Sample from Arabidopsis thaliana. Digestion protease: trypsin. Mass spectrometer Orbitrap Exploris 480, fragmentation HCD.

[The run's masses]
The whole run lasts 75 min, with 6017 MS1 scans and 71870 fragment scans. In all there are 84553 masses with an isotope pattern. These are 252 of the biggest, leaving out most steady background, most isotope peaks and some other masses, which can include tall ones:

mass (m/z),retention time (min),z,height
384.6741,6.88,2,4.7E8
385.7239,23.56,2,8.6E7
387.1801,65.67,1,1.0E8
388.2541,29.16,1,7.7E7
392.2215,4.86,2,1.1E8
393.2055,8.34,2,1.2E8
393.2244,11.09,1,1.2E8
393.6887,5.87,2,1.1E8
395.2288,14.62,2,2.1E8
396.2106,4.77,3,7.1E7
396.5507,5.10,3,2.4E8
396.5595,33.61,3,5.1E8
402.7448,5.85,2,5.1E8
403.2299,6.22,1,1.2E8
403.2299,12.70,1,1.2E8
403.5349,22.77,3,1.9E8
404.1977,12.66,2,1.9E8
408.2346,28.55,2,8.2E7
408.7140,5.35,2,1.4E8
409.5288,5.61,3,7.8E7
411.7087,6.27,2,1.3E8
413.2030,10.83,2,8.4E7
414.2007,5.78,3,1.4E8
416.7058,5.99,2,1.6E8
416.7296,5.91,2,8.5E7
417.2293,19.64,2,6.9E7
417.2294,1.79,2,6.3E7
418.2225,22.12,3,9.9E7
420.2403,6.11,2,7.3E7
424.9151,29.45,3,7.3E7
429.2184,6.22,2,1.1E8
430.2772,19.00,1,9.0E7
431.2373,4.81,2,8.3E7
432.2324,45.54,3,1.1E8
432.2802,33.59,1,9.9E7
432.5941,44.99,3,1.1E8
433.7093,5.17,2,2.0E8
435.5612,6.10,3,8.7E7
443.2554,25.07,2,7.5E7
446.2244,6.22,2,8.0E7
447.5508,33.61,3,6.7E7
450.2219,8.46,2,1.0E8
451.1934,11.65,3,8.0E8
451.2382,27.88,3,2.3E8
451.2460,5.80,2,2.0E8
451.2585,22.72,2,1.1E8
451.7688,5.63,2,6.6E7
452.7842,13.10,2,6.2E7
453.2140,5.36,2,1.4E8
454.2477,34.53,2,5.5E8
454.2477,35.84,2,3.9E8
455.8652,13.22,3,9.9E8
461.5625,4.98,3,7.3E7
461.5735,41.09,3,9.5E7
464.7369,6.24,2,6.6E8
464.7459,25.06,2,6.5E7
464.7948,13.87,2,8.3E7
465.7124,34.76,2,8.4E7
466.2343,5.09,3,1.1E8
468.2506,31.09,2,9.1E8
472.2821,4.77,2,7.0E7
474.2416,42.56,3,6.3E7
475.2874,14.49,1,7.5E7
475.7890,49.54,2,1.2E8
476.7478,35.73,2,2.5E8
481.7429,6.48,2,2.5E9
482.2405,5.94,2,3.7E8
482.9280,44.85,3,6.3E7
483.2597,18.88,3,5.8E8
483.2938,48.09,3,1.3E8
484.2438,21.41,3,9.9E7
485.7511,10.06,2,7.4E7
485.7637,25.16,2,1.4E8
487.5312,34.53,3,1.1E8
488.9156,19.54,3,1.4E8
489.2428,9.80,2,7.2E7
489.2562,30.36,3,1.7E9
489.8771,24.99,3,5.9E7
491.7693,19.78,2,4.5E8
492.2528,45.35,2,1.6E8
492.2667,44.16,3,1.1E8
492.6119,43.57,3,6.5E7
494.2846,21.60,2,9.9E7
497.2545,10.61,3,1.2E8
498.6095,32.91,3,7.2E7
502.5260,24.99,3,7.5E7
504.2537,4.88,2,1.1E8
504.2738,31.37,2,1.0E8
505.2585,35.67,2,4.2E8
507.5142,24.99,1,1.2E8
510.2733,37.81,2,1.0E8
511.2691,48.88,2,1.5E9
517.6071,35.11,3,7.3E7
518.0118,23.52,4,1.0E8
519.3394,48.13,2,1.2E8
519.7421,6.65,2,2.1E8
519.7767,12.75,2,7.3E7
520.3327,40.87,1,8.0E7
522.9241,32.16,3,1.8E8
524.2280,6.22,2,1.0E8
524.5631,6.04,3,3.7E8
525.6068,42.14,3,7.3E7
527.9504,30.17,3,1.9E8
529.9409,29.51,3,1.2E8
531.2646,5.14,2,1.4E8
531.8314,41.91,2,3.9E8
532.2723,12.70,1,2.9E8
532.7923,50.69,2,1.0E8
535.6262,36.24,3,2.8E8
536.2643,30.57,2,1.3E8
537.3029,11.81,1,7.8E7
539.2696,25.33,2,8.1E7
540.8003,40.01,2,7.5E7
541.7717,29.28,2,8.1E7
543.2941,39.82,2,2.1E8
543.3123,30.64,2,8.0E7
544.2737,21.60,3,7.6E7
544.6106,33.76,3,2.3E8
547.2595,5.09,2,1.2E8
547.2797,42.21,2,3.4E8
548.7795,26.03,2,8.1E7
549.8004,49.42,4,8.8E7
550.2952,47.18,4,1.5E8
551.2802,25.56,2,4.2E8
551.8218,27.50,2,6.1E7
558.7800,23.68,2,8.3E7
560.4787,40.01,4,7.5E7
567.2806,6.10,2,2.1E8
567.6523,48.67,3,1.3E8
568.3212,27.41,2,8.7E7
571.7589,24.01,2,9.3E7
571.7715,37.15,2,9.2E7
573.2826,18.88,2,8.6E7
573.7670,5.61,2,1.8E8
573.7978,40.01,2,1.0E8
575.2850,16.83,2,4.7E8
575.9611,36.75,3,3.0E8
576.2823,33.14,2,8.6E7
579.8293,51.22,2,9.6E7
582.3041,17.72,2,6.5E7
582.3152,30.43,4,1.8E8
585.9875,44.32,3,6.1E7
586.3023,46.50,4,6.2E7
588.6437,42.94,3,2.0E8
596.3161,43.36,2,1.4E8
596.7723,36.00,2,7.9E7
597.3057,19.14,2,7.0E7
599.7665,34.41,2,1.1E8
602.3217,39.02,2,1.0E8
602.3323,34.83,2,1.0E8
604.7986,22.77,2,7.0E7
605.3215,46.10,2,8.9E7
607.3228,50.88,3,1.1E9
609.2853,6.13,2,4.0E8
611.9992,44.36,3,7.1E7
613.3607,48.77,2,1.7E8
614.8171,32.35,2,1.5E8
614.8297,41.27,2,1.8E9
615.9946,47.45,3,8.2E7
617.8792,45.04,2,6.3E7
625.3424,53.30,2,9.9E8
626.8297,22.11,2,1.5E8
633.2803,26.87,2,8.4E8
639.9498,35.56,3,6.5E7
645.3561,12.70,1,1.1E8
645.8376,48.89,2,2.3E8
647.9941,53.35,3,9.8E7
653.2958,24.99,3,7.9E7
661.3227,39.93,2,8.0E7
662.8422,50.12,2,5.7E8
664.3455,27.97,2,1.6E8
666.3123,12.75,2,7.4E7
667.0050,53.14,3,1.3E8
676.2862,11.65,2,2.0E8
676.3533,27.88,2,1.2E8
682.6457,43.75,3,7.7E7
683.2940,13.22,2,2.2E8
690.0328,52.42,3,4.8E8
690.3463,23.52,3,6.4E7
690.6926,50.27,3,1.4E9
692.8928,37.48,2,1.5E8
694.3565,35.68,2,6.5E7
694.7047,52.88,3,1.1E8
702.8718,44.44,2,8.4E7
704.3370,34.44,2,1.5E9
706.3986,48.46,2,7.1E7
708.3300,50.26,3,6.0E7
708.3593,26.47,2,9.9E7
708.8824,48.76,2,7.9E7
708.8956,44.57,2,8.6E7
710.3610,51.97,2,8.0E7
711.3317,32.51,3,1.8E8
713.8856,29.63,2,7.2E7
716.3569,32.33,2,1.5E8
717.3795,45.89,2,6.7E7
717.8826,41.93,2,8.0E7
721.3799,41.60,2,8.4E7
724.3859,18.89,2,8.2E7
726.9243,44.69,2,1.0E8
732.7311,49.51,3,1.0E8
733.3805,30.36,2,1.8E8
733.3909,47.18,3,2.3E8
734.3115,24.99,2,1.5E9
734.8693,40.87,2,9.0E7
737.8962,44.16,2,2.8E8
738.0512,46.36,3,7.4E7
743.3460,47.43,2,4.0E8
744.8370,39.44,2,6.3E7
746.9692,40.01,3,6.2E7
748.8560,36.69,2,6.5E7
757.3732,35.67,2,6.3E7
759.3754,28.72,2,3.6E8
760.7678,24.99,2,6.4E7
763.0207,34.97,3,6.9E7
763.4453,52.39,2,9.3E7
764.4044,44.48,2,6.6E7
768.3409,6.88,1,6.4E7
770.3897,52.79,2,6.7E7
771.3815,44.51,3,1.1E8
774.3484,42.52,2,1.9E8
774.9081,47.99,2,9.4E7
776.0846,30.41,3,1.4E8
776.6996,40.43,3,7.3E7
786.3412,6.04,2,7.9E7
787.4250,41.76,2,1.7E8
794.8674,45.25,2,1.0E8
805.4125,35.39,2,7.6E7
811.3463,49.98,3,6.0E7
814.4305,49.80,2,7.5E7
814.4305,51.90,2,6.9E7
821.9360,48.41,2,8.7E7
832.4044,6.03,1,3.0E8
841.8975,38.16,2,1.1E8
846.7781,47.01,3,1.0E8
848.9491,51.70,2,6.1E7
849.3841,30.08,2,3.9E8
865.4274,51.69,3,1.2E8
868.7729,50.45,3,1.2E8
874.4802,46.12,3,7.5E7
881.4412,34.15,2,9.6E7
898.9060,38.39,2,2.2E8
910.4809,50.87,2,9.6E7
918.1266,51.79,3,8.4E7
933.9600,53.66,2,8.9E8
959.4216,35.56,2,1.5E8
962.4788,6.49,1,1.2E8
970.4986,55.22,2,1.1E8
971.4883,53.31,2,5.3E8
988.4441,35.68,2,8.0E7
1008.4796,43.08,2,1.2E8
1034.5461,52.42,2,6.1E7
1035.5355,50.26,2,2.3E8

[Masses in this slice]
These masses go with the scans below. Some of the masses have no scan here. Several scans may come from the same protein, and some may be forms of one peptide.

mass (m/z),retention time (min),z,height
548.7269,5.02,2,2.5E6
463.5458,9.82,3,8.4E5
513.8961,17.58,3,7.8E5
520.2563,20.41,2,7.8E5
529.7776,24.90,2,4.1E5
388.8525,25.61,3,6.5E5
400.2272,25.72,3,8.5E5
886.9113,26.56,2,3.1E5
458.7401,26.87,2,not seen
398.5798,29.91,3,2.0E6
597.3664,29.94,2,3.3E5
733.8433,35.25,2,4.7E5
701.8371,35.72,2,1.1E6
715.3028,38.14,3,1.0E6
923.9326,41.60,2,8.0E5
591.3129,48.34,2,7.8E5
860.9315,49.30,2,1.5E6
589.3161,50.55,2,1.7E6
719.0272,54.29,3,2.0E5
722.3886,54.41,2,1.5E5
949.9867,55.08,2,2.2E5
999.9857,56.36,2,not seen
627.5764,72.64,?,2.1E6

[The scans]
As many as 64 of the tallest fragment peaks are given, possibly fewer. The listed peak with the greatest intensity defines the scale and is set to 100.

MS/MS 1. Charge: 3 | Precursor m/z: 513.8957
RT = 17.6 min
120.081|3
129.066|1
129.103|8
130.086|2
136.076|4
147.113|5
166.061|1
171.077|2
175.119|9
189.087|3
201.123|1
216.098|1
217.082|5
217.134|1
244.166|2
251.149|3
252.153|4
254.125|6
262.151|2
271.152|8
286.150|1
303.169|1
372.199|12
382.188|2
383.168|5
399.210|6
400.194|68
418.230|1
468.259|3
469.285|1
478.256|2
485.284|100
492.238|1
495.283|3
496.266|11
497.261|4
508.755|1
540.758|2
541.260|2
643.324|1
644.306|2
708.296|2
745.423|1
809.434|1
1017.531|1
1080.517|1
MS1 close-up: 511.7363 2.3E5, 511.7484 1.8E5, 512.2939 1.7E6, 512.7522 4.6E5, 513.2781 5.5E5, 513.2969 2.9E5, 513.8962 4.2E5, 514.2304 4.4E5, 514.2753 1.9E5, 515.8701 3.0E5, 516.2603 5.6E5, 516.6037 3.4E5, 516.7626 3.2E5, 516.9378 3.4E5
Candidate sequences:
* TDNEPFKEEM(ox)QR | fairly high
Ions assigned: 120.081 -> immonium F, 175.119 -> y1, 189.087 -> a2, 217.082 -> b2, 286.150 -> y2-NH3, 492.238 -> y7²⁺, 540.758 -> y8²⁺, 541.260 -> y8²⁺ iso1, 708.296 -> y5, 1080.517 -> y8

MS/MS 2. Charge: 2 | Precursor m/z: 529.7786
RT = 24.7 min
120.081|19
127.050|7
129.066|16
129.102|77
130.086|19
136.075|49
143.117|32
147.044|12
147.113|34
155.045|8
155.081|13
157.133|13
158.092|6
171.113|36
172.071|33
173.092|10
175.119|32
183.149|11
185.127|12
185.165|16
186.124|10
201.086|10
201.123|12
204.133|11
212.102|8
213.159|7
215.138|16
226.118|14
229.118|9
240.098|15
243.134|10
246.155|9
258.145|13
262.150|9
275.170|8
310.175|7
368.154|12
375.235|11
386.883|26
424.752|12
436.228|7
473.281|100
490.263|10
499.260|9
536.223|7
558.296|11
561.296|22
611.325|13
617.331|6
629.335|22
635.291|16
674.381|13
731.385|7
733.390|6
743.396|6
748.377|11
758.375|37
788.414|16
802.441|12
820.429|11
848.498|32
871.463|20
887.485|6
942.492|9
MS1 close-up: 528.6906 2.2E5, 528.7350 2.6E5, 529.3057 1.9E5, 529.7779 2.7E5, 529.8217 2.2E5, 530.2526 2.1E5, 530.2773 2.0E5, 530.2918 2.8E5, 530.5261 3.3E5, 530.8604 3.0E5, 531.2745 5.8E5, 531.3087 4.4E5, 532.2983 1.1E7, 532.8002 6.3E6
Candidate sequences:
* GNVGEVLDQK | fairly high
Ions assigned: 129.102 -> y1-H2O, 130.086 -> y1-NH3, 147.113 -> y1, 155.045 -> b2-NH3, 172.071 -> b2, 258.145 -> y2-NH3, 275.170 -> y2, 731.385 -> y6, 788.414 -> y7, 887.485 -> y8

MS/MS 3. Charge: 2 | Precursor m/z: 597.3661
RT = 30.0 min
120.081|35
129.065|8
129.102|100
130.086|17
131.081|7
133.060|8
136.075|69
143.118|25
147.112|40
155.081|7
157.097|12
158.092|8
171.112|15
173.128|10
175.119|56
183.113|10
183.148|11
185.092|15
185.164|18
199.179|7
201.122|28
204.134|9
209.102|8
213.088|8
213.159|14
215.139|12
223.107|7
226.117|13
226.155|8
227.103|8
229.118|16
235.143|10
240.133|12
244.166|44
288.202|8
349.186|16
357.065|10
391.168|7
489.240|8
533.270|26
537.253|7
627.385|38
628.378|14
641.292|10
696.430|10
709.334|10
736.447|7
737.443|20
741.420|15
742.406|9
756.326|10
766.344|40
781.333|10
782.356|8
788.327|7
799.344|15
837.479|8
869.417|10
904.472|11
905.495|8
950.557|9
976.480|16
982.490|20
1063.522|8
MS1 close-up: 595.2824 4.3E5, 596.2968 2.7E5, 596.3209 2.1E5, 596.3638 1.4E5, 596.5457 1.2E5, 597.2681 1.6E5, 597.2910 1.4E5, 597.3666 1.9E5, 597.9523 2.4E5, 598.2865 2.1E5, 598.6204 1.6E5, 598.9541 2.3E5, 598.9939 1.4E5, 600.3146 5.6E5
Candidate sequences:
* VGVNKPELLPK | high
Ions assigned: 129.102 -> a2, 130.086 -> y1-NH3, 147.112 -> y1, 157.097 -> b2, 226.155 -> y2-H2O, 244.166 -> y2, 696.430 -> y6, 837.479 -> b8, 950.557 -> b9

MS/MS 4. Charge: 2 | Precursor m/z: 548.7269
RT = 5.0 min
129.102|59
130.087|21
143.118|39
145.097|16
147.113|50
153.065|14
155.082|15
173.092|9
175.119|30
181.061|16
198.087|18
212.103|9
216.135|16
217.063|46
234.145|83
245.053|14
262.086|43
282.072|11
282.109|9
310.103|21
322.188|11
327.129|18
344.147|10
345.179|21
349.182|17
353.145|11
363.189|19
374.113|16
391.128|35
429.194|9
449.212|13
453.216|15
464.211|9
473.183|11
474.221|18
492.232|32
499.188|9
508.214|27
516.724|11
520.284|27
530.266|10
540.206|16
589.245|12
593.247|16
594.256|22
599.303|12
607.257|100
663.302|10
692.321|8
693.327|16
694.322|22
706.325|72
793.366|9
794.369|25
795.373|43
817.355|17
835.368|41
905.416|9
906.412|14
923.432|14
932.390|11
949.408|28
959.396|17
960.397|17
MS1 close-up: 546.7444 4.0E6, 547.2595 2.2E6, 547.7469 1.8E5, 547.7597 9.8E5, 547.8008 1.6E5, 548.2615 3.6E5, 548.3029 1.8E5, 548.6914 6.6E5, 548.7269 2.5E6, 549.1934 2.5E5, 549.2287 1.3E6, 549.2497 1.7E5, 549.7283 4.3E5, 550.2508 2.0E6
Candidate sequences:
* M(ox)NEVDEESK | high
Ions assigned: 129.102 -> y1-H2O, 130.087 -> y1-NH3, 147.113 -> y1, 198.087 -> b2-CH4SO, 216.135 -> y2-H2O, 234.145 -> y2, 262.086 -> b2, 327.129 -> b3-CH4SO, 344.147 -> int EVD, 345.179 -> y3-H2O, 363.189 -> y3, 391.128 -> b3, 474.221 -> y4-H2O, 492.232 -> y4, 516.724 -> parent-CH4SO²⁺, 589.245 -> y5-H2O, 607.257 -> y5, 706.325 -> y6, 817.355 -> y7-H2O, 835.368 -> y7, 932.390 -> y8-NH3, 949.408 -> y8

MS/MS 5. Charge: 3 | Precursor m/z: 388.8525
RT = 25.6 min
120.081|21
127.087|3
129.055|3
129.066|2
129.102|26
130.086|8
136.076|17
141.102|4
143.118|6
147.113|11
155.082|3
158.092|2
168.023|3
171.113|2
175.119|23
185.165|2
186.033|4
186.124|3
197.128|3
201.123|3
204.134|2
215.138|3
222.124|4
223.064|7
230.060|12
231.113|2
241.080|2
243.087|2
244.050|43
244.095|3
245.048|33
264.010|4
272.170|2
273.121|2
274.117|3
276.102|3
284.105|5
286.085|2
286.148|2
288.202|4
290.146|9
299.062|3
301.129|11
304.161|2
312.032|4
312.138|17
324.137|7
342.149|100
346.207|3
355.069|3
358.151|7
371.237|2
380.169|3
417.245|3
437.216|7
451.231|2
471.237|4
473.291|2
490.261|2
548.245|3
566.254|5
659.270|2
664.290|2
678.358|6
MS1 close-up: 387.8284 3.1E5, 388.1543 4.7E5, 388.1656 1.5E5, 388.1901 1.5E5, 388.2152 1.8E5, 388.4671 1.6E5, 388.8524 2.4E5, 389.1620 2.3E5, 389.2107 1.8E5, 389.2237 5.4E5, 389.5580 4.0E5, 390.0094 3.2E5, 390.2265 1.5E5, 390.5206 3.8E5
Candidate sequences:
* YHGLQEFDR | high
Ions assigned: 120.081 -> immonium F, 136.076 -> immonium Y, 158.092 -> y1-NH3, 175.119 -> y1, 273.121 -> y2-NH3, 290.146 -> y2, 301.129 -> b2, 358.151 -> b3, 437.216 -> y3, 471.237 -> b4, 548.245 -> y4-H2O, 566.254 -> y4

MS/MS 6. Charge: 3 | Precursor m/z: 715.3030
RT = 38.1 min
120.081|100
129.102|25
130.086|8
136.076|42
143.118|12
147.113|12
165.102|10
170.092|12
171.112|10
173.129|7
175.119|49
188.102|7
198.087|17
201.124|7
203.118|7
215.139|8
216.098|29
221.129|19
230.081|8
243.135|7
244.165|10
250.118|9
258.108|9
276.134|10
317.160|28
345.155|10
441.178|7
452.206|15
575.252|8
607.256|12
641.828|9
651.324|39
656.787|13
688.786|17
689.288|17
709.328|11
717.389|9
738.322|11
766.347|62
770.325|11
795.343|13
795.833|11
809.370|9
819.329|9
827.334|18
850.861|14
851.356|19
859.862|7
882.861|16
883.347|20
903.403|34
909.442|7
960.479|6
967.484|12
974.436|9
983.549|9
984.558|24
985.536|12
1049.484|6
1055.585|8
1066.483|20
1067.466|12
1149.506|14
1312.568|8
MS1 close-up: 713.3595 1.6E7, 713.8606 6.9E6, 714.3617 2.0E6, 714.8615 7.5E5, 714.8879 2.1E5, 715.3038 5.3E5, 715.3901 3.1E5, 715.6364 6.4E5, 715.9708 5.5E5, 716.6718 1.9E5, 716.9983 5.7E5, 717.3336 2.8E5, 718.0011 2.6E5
Candidate sequences:
* GGTFQNYYM(ox)YHGGTNFDR | high
Ions assigned: 120.081 -> immonium F, 136.076 -> immonium Y, 175.119 -> y1, 188.102 -> a3, 198.087 -> b3-H2O, 216.098 -> b3, 276.134 -> y4²⁺, 345.155 -> b4-H2O, 441.178 -> int NYY, 452.206 -> y8²⁺, 607.256 -> y10²⁺, 656.787 -> y11-CH4SO²⁺, 688.786 -> y11²⁺, 689.288 -> y11²⁺ iso1, 709.328 -> y6, 738.322 -> y12-CH4SO²⁺, 766.347 -> y7, 770.325 -> y12²⁺, 795.343 -> y13-CH4SO²⁺, 827.334 -> y13²⁺, 882.861 -> y14-NH3²⁺, 903.403 -> y8, 1066.483 -> y9, 1149.506 -> y10-CH4SO, 1312.568 -> y11-CH4SO

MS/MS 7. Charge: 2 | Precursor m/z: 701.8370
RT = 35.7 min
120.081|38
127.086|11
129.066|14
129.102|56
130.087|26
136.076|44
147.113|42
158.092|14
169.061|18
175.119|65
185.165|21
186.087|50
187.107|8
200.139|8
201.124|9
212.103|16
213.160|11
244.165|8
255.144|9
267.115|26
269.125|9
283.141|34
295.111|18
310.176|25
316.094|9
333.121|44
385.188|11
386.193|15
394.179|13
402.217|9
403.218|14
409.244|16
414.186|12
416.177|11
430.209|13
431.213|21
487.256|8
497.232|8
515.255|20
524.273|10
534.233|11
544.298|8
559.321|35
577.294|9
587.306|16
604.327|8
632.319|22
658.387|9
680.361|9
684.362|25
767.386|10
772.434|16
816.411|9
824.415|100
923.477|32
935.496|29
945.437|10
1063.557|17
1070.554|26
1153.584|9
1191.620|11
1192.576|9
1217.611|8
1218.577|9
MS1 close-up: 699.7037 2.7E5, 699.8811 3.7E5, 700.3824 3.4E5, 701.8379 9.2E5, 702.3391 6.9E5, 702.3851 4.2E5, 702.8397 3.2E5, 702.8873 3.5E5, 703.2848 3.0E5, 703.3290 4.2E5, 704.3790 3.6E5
Candidate sequences:
* GQM(ox)FVGSGVDVYK | high
Ions assigned: 120.081 -> immonium F, 129.102 -> y1-H2O, 130.087 -> y1-NH3, 136.076 -> immonium Y, 147.113 -> y1, 158.092 -> a2, 169.061 -> b2-NH3, 186.087 -> b2, 267.115 -> int M(ox)F-CO, 269.125 -> b3-CH4SO, 295.111 -> int M(ox)F, 310.176 -> y2, 316.094 -> b3-NH3, 333.121 -> b3, 394.179 -> int M(ox)FV, 409.244 -> y3, 524.273 -> y4, 680.361 -> y6, 767.386 -> y7, 824.415 -> y8, 923.477 -> y9, 1070.554 -> y10, 1153.584 -> y11-CH4SO

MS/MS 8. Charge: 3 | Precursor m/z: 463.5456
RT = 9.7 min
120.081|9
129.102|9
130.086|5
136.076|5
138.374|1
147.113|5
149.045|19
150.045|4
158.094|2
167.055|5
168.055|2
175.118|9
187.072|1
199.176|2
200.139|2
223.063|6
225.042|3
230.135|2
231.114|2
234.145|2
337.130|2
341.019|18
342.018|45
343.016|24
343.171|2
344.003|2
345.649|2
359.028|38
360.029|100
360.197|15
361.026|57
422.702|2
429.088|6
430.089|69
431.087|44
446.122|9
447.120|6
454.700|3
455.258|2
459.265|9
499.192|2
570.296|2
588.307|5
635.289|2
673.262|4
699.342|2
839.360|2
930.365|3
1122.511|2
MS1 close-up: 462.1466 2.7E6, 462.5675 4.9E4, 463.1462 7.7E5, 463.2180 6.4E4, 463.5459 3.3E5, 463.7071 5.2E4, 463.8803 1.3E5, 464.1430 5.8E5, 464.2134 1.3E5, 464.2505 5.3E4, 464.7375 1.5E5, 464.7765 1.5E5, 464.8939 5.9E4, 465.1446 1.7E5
Candidate sequences:
* M(ox)SHSVDQEVGQR | fairly high
Ions assigned: 158.094 -> y1-NH3, 175.118 -> y1, 230.135 -> y4²⁺, 337.130 -> b6²⁺, 343.171 -> y3-NH3, 360.197 -> y3, 459.265 -> y4, 570.296 -> y5-H2O, 588.307 -> y5, 673.262 -> b6, 699.342 -> y6-NH3, 930.365 -> b8

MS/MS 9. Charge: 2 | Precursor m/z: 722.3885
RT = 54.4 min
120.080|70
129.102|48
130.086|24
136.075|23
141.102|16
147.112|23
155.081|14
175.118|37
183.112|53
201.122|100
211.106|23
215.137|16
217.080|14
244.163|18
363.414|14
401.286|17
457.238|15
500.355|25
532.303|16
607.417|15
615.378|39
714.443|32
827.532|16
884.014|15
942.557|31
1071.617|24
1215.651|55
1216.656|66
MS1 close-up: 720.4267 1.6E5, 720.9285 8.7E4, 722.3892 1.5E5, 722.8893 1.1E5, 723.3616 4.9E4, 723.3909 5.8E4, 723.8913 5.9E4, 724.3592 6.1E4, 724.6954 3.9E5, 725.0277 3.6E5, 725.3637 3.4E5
Candidate sequences:
* EVGSEDLVDVLLR | high
Ions assigned: 175.118 -> y1, 201.122 -> a2, 211.106 -> b2-H2O, 217.080 -> int SE, 401.286 -> y3, 500.355 -> y4, 615.378 -> y5, 714.443 -> y6, 827.532 -> y7, 942.557 -> y8, 1071.617 -> y9, 1215.651 -> y11, 1216.656 -> y11 iso1

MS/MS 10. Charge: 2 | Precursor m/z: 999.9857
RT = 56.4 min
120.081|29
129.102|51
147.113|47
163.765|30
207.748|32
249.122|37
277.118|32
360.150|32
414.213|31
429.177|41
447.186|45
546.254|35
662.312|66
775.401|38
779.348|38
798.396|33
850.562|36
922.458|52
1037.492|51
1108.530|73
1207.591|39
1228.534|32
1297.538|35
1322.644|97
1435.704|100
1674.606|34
Candidate sequences:
* EFTSVIDVADFLSNGQEK | high
Ions assigned: 120.081 -> immonium F, 129.102 -> y1-H2O, 147.113 -> y1, 249.122 -> a2, 277.118 -> b2, 360.150 -> b3-H2O, 447.186 -> b4-H2O, 546.254 -> b5-H2O, 662.312 -> y6, 775.401 -> y7, 922.458 -> y8, 1037.492 -> y9, 1108.530 -> y10, 1207.591 -> y11, 1322.644 -> y12, 1435.704 -> y13

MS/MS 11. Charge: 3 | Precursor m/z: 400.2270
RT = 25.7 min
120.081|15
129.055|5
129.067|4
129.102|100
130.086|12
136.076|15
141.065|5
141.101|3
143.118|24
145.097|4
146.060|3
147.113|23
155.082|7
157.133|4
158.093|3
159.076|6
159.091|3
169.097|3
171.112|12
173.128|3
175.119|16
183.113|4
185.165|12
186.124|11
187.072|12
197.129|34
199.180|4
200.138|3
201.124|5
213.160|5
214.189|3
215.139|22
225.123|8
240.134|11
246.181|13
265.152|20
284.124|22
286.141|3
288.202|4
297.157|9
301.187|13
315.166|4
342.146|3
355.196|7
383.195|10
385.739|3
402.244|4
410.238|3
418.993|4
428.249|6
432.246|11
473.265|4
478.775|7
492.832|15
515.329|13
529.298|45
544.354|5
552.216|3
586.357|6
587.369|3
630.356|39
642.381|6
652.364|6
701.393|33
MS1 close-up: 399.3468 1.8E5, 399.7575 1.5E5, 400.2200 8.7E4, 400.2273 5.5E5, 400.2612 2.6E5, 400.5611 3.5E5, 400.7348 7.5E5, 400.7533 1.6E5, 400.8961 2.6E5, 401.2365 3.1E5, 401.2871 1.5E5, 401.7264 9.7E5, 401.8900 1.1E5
Candidate sequences:
* ELGEKIPGEVK | high
Ions assigned: 129.102 -> y1-H2O, 130.086 -> y1-NH3, 147.113 -> y1, 215.139 -> a2, 225.123 -> b2-H2O, 246.181 -> y2, 265.152 -> y5²⁺, 284.124 -> int PGE, 286.141 -> int GEV, 297.157 -> int GEK-H2O, 315.166 -> int GEK, 383.195 -> int PGEV, 385.739 -> y7²⁺, 428.249 -> int LGEK, 432.246 -> y4, 478.775 -> y9²⁺, 529.298 -> y5, 642.381 -> y6, 652.364 -> b6-H2O

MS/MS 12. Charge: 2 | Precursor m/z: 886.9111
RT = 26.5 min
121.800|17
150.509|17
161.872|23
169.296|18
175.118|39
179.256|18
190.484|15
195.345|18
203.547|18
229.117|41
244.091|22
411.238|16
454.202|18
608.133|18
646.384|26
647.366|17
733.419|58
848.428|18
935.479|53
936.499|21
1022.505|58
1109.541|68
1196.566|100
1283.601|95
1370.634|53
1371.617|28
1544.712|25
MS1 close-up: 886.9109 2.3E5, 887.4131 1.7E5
Candidate sequences:
* IDSSSSSSSSDSTSLGIR | high
Ions assigned: 175.118 -> y1, 229.117 -> b2, 646.384 -> y6, 733.419 -> y7, 935.479 -> y9, 1022.505 -> y10, 1109.541 -> y11, 1196.566 -> y12, 1283.601 -> y13, 1370.634 -> y14, 1544.712 -> y16

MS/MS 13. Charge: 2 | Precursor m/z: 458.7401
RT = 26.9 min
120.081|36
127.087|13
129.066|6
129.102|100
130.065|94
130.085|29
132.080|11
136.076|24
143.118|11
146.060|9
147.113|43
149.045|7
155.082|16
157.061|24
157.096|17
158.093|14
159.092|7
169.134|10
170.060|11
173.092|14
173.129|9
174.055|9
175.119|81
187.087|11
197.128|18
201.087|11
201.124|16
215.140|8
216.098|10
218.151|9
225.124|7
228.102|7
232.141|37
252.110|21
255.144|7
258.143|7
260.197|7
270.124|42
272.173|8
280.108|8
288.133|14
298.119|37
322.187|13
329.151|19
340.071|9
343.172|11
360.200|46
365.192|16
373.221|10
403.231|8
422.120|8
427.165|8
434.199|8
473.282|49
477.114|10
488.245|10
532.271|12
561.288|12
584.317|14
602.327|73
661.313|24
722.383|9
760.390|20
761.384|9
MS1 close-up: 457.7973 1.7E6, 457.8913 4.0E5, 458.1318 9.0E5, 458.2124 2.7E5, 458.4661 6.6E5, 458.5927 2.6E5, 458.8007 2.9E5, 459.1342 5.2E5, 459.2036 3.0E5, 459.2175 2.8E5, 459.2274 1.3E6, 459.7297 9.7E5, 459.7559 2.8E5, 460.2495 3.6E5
Candidate sequences:
* GVVEELDR | high
Ions assigned: 129.102 -> a2, 157.096 -> b2, 158.093 -> y1-NH3, 175.119 -> y1, 403.231 -> y3, 532.271 -> y4, 661.313 -> y5, 760.390 -> y6

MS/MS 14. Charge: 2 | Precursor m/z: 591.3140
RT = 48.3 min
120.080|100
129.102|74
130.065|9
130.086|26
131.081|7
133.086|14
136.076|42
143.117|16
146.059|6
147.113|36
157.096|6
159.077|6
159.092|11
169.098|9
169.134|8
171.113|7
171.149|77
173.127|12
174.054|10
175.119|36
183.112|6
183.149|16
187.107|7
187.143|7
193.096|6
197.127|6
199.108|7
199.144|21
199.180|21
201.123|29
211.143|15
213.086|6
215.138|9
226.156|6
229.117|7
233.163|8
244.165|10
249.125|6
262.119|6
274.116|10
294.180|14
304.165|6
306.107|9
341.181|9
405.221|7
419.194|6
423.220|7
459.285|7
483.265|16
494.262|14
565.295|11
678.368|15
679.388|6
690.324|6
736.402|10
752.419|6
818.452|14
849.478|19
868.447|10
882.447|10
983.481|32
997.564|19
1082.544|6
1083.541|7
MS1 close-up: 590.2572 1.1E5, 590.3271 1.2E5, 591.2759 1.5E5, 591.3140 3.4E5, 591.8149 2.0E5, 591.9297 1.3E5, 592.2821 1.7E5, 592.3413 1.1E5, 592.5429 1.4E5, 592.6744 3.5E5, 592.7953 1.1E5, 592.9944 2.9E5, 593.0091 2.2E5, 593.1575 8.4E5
Candidate sequences:
* VVDW(kyn)LAAEFK | fairly high
Ions assigned: 120.080 -> immonium F, 129.102 -> y1-H2O, 130.086 -> y1-NH3, 147.113 -> y1, 159.092 -> immonium W, 171.149 -> a2, 199.144 -> b2, 294.180 -> y2, 419.194 -> int DW(kyn)L, 423.220 -> y3, 494.262 -> y4, 565.295 -> y5, 868.447 -> y7, 983.481 -> y8, 1082.544 -> y9, 1083.541 -> y9 iso1

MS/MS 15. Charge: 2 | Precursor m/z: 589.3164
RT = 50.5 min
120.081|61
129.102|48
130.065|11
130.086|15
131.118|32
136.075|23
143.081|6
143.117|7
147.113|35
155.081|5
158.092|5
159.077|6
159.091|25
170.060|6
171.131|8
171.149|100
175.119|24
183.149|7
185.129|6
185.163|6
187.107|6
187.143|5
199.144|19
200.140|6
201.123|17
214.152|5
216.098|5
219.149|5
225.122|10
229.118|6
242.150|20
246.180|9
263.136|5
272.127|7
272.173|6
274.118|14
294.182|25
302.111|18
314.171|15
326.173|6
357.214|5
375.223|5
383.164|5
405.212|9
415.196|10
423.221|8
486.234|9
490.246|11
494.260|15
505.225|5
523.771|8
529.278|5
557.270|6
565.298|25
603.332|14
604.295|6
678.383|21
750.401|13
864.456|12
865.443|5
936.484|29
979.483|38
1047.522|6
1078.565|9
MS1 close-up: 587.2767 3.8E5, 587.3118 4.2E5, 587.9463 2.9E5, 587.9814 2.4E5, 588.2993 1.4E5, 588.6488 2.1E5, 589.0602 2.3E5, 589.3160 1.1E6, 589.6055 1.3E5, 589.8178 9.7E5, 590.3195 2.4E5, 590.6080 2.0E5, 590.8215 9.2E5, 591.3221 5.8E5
Compared with scan 14, this peptide measures about 4.00 Da lighter. Recurring here: scan 14's b2, y1, y2, y3, y4 and y5. Moved by the same mass: that scan's y7 to 864.456, y8 to 979.483, y9 to 1078.565.
Candidate sequences:
* VVDWLAAEFK | high
Ions assigned: 120.081 -> immonium F, 129.102 -> y1-H2O, 130.086 -> y1-NH3, 143.081 -> int AA, 147.113 -> y1, 159.091 -> immonium W, 171.149 -> a2, 185.129 -> int LA, 199.144 -> b2, 274.118 -> int DW-CO, 294.182 -> y2, 302.111 -> int DW, 314.171 -> b3, 405.212 -> y3-H2O, 415.196 -> int DWL, 423.221 -> y3, 486.234 -> int DWLA, 490.246 -> y8²⁺, 494.260 -> y4, 565.298 -> y5, 678.383 -> y6, 864.456 -> y7, 979.483 -> y8, 1078.565 -> y9

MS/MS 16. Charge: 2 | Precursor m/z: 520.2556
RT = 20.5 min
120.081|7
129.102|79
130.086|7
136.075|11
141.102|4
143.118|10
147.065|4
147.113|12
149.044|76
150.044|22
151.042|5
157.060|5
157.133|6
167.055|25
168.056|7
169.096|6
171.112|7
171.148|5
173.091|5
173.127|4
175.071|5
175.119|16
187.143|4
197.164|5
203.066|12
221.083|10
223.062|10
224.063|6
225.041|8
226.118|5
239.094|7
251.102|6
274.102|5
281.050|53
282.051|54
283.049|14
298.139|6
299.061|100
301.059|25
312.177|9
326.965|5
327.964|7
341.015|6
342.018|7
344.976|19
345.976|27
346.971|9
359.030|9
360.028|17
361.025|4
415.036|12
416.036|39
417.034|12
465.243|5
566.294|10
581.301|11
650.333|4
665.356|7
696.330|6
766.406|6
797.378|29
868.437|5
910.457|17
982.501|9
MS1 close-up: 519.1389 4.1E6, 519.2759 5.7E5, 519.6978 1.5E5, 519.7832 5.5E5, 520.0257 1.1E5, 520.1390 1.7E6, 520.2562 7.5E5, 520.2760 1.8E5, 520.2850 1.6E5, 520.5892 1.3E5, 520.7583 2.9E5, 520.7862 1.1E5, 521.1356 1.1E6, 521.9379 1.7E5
Candidate sequences:
* SDATVTFNGK | fairly high
Ions assigned: 120.081 -> immonium F, 129.102 -> y1-H2O, 130.086 -> y1-NH3, 147.113 -> y1, 175.071 -> a2, 203.066 -> b2, 274.102 -> b3, 465.243 -> y4, 566.294 -> y5, 665.356 -> y6, 766.406 -> y7

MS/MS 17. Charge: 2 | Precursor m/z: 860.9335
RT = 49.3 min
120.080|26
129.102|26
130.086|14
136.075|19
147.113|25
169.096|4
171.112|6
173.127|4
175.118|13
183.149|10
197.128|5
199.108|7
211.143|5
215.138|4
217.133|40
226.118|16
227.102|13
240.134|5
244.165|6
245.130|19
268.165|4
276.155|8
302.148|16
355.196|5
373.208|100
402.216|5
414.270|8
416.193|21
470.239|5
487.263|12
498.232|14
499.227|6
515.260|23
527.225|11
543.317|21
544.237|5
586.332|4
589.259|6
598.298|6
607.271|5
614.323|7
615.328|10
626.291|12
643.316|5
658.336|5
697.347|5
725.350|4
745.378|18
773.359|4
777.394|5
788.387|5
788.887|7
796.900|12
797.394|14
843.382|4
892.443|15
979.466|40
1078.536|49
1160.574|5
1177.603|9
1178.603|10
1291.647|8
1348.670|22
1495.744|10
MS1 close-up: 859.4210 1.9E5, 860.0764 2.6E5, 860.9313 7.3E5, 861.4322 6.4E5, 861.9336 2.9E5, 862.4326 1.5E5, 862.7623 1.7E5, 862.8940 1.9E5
Candidate sequences:
* GAPFGNVVSFSDGLPEK | high
Ions assigned: 120.080 -> immonium F, 129.102 -> y1-H2O, 130.086 -> y1-NH3, 147.113 -> y1, 169.096 -> int AP, 171.112 -> int GL, 183.149 -> int LP-CO, 199.108 -> int PE-CO, 211.143 -> int LP, 217.133 -> int PF-CO, 226.118 -> b3, 227.102 -> int PE, 245.130 -> int PF, 268.165 -> int GLP, 276.155 -> y2, 302.148 -> int PFG, 355.196 -> y3-H2O, 373.208 -> y3, 416.193 -> int PFGN, 515.260 -> int PFGNV, 527.225 -> b6-NH3, 543.317 -> y5, 615.328 -> a7, 626.291 -> b7-NH3, 643.316 -> b7, 658.336 -> y6, 725.350 -> b8-NH3, 745.378 -> y7, 788.387 -> y15-NH3²⁺, 788.887 -> y15-NH3²⁺ iso1, 796.900 -> y15²⁺, 892.443 -> y8, 979.466 -> y9, 1078.536 -> y10, 1160.574 -> y11-NH3, 1177.603 -> y11, 1178.603 -> y11 iso1, 1291.647 -> y12, 1348.670 -> b14, 1495.744 -> y14

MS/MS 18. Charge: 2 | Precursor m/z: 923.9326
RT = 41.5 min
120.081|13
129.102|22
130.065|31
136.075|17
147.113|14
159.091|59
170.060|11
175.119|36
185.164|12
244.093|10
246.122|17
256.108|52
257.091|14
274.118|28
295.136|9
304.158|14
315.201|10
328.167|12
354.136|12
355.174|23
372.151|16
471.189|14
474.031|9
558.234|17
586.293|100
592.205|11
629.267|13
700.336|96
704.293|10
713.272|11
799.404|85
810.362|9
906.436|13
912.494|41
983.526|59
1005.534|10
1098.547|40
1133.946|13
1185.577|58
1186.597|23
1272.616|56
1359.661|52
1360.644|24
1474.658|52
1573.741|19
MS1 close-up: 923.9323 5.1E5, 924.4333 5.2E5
Candidate sequences:
* WSVDSSSDAIVNPANER | high
Ions assigned: 159.091 -> immonium W, 175.119 -> y1, 244.093 -> int NE, 246.122 -> a2, 256.108 -> b2-H2O, 274.118 -> b2, 304.158 -> y2, 355.174 -> b3-H2O, 586.293 -> y5, 700.336 -> y6, 799.404 -> y7, 912.494 -> y8, 983.526 -> y9, 1098.547 -> y10, 1185.577 -> y11, 1272.616 -> y12, 1359.661 -> y13, 1474.658 -> y14, 1573.741 -> y15

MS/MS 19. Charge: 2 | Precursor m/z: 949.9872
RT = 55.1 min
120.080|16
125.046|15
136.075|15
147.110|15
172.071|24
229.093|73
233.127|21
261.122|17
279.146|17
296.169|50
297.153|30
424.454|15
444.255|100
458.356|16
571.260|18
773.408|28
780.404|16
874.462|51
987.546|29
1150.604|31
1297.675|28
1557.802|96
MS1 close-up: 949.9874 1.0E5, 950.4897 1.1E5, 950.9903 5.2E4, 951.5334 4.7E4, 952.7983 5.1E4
Candidate sequences:
* GNGIPYFYLTTLDPTAR | high
Ions assigned: 120.080 -> immonium F, 136.075 -> immonium Y, 172.071 -> b2, 229.093 -> b3, 233.127 -> int PY-CO, 261.122 -> int PY, 444.255 -> y4, 773.408 -> y7, 874.462 -> y8, 987.546 -> y9, 1150.604 -> y10, 1297.675 -> y11, 1557.802 -> y13

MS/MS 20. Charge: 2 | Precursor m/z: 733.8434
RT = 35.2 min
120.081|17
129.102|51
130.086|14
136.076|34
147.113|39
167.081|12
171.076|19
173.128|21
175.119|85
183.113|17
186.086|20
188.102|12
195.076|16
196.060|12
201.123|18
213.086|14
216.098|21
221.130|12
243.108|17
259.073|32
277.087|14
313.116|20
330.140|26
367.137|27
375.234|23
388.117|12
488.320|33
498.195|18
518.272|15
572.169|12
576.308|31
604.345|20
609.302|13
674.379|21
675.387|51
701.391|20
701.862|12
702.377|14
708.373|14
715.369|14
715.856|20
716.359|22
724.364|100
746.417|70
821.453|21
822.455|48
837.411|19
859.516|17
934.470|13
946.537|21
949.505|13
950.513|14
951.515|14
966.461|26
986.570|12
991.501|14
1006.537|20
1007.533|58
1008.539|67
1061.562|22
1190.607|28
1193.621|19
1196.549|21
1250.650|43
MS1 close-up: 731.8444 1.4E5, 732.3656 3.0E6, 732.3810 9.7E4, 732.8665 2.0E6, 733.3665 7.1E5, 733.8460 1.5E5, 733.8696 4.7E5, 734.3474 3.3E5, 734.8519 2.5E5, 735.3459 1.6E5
Candidate sequences:
* EM(ox)EDSIAVNLSSR | high
Ions assigned: 175.119 -> y1, 213.086 -> b2-CH4SO, 259.073 -> b2-H2O, 277.087 -> b2, 388.117 -> b3-H2O, 576.308 -> y5, 675.387 -> y6, 746.417 -> y7, 859.516 -> y8, 946.537 -> y9, 1061.562 -> y10, 1190.607 -> y11
Likely interfering peptide: QSGGQGQFADITVR (2+), giving 216.098 -> b2, 330.140 -> b4, 375.234 -> y3, 488.320 -> y4, 821.453 -> y7, 1006.537 -> y9

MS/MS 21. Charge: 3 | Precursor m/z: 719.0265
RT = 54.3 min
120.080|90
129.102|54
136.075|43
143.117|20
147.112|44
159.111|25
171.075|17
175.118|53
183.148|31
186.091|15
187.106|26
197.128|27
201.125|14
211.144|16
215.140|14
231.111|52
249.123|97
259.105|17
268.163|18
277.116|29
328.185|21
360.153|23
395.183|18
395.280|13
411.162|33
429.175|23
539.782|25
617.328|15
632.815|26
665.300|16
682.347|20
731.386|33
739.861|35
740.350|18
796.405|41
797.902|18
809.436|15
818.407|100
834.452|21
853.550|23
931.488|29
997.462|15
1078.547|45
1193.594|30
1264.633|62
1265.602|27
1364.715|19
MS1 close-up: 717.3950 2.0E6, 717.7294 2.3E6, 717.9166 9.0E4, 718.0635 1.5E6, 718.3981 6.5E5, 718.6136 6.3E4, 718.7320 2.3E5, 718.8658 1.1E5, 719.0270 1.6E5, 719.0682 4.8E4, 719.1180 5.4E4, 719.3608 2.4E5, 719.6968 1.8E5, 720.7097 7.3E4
Compared with scan 10, the neutral mass is about 156.10 Da heavier. The peaks in common include scan 10's b2. Shifted by that mass: scan 10's y6 to 818.407 (y7 here), y7 to 931.488 (y8 here), y8 to 1078.547 (y9 here), y9 to 1193.594 (y10 here), y10 to 1264.633 (y11 here).
Candidate sequences:
* EFTSVIDVADFLSNGQEKR | high
Ions assigned: 120.080 -> immonium F, 159.111 -> int SV-CO, 175.118 -> y1, 187.106 -> int SV, 249.123 -> a2, 259.105 -> b2-H2O, 277.116 -> b2, 328.185 -> int VID, 360.153 -> b3-H2O, 539.782 -> y9²⁺, 617.328 -> y5, 632.815 -> y11²⁺, 682.347 -> y12²⁺, 731.386 -> y6, 739.861 -> y13²⁺, 796.405 -> y14²⁺, 818.407 -> y7, 931.488 -> y8, 1078.547 -> y9, 1193.594 -> y10, 1264.633 -> y11

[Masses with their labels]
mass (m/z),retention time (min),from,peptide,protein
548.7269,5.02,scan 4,M(ox)NEVDEESK,HSP70-6
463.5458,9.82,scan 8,M(ox)SHSVDQEVGQR,SBE2.1
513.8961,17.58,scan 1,TDNEPFKEEM(ox)QR,BGAL8
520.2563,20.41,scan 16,SDATVTFNGK,BGAL8
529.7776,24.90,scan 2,GNVGEVLDQK,ABCE2
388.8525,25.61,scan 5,YHGLQEFDR,SBE2.1
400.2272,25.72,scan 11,ELGEKIPGEVK,HSP70-6
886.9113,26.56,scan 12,IDSSSSSSSSDSTSLGIR,MRS2-11
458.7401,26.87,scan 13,GVVEELDR,TIC100
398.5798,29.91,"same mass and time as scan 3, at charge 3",VGVNKPELLPK,At5g52970
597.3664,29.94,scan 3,VGVNKPELLPK,At5g52970
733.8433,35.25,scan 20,EM(ox)EDSIAVNLSSR,MRS2-11
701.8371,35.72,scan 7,GQM(ox)FVGSGVDVYK,SVR3
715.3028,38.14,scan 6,GGTFQNYYM(ox)YHGGTNFDR,BGAL8
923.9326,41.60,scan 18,WSVDSSSDAIVNPANER,Appr-1-p processing enzyme family protein (Q8H114)
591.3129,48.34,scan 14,VVDW(kyn)LAAEFK,HSP70-6
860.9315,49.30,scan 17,GAPFGNVVSFSDGLPEK,hypothetical protein (A0A7G2E854)
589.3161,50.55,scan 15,VVDWLAAEFK,HSP70-6
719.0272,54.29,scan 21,EFTSVIDVADFLSNGQEKR,At5g52970
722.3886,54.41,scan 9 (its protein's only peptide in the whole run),EVGSEDLVDVLLR,CYP71B26 (rests on one peptide)
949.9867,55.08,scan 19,GNGIPYFYLTTLDPTAR,hypothetical protein (A0A7G2E854)
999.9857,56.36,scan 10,EFTSVIDVADFLSNGQEK,At5g52970
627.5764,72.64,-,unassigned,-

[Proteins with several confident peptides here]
- Scans 1, 6 and 16: 3 peptides of Beta-galactosidase 8 (BGAL8, Q9SCV4). These scans cover residues 147-158, 289-306 and 388-397 of its 852 residues.
- Scans 3, 10 and 21: 3 peptides of Thylakoid lumenal 15.0 kDa protein 2, chloroplastic (At5g52970, Q9LVV5). These scans cover residues 77-106 of its 223 residues.
- Scans 4, 11, 14 and 15: 3 peptides of Heat shock 70 kDa protein 6, chloroplastic (HSP70-6, Q9STW6). These scans cover residues 153-161, 307-316 and 623-633 of its 718 residues.
- Scans 5 and 8: 2 peptides of 1,4-alpha-glucan-branching enzyme 2-1, chloroplastic/amyloplastic (SBE2.1, O23647). These scans cover residues 138-149 and 716-724 of its 858 residues.
- Scans 12 and 20: 2 peptides of Magnesium transporter MRS2-11, chloroplastic (MRS2-11, Q058N4). These scans cover residues 109-126 and 376-388 of its 459 residues.
- Scans 17 and 19: 2 peptides of hypothetical protein (AT9943_LOCUS6359, A0A7G2E854). These scans cover residues 276-309 of its 419 residues.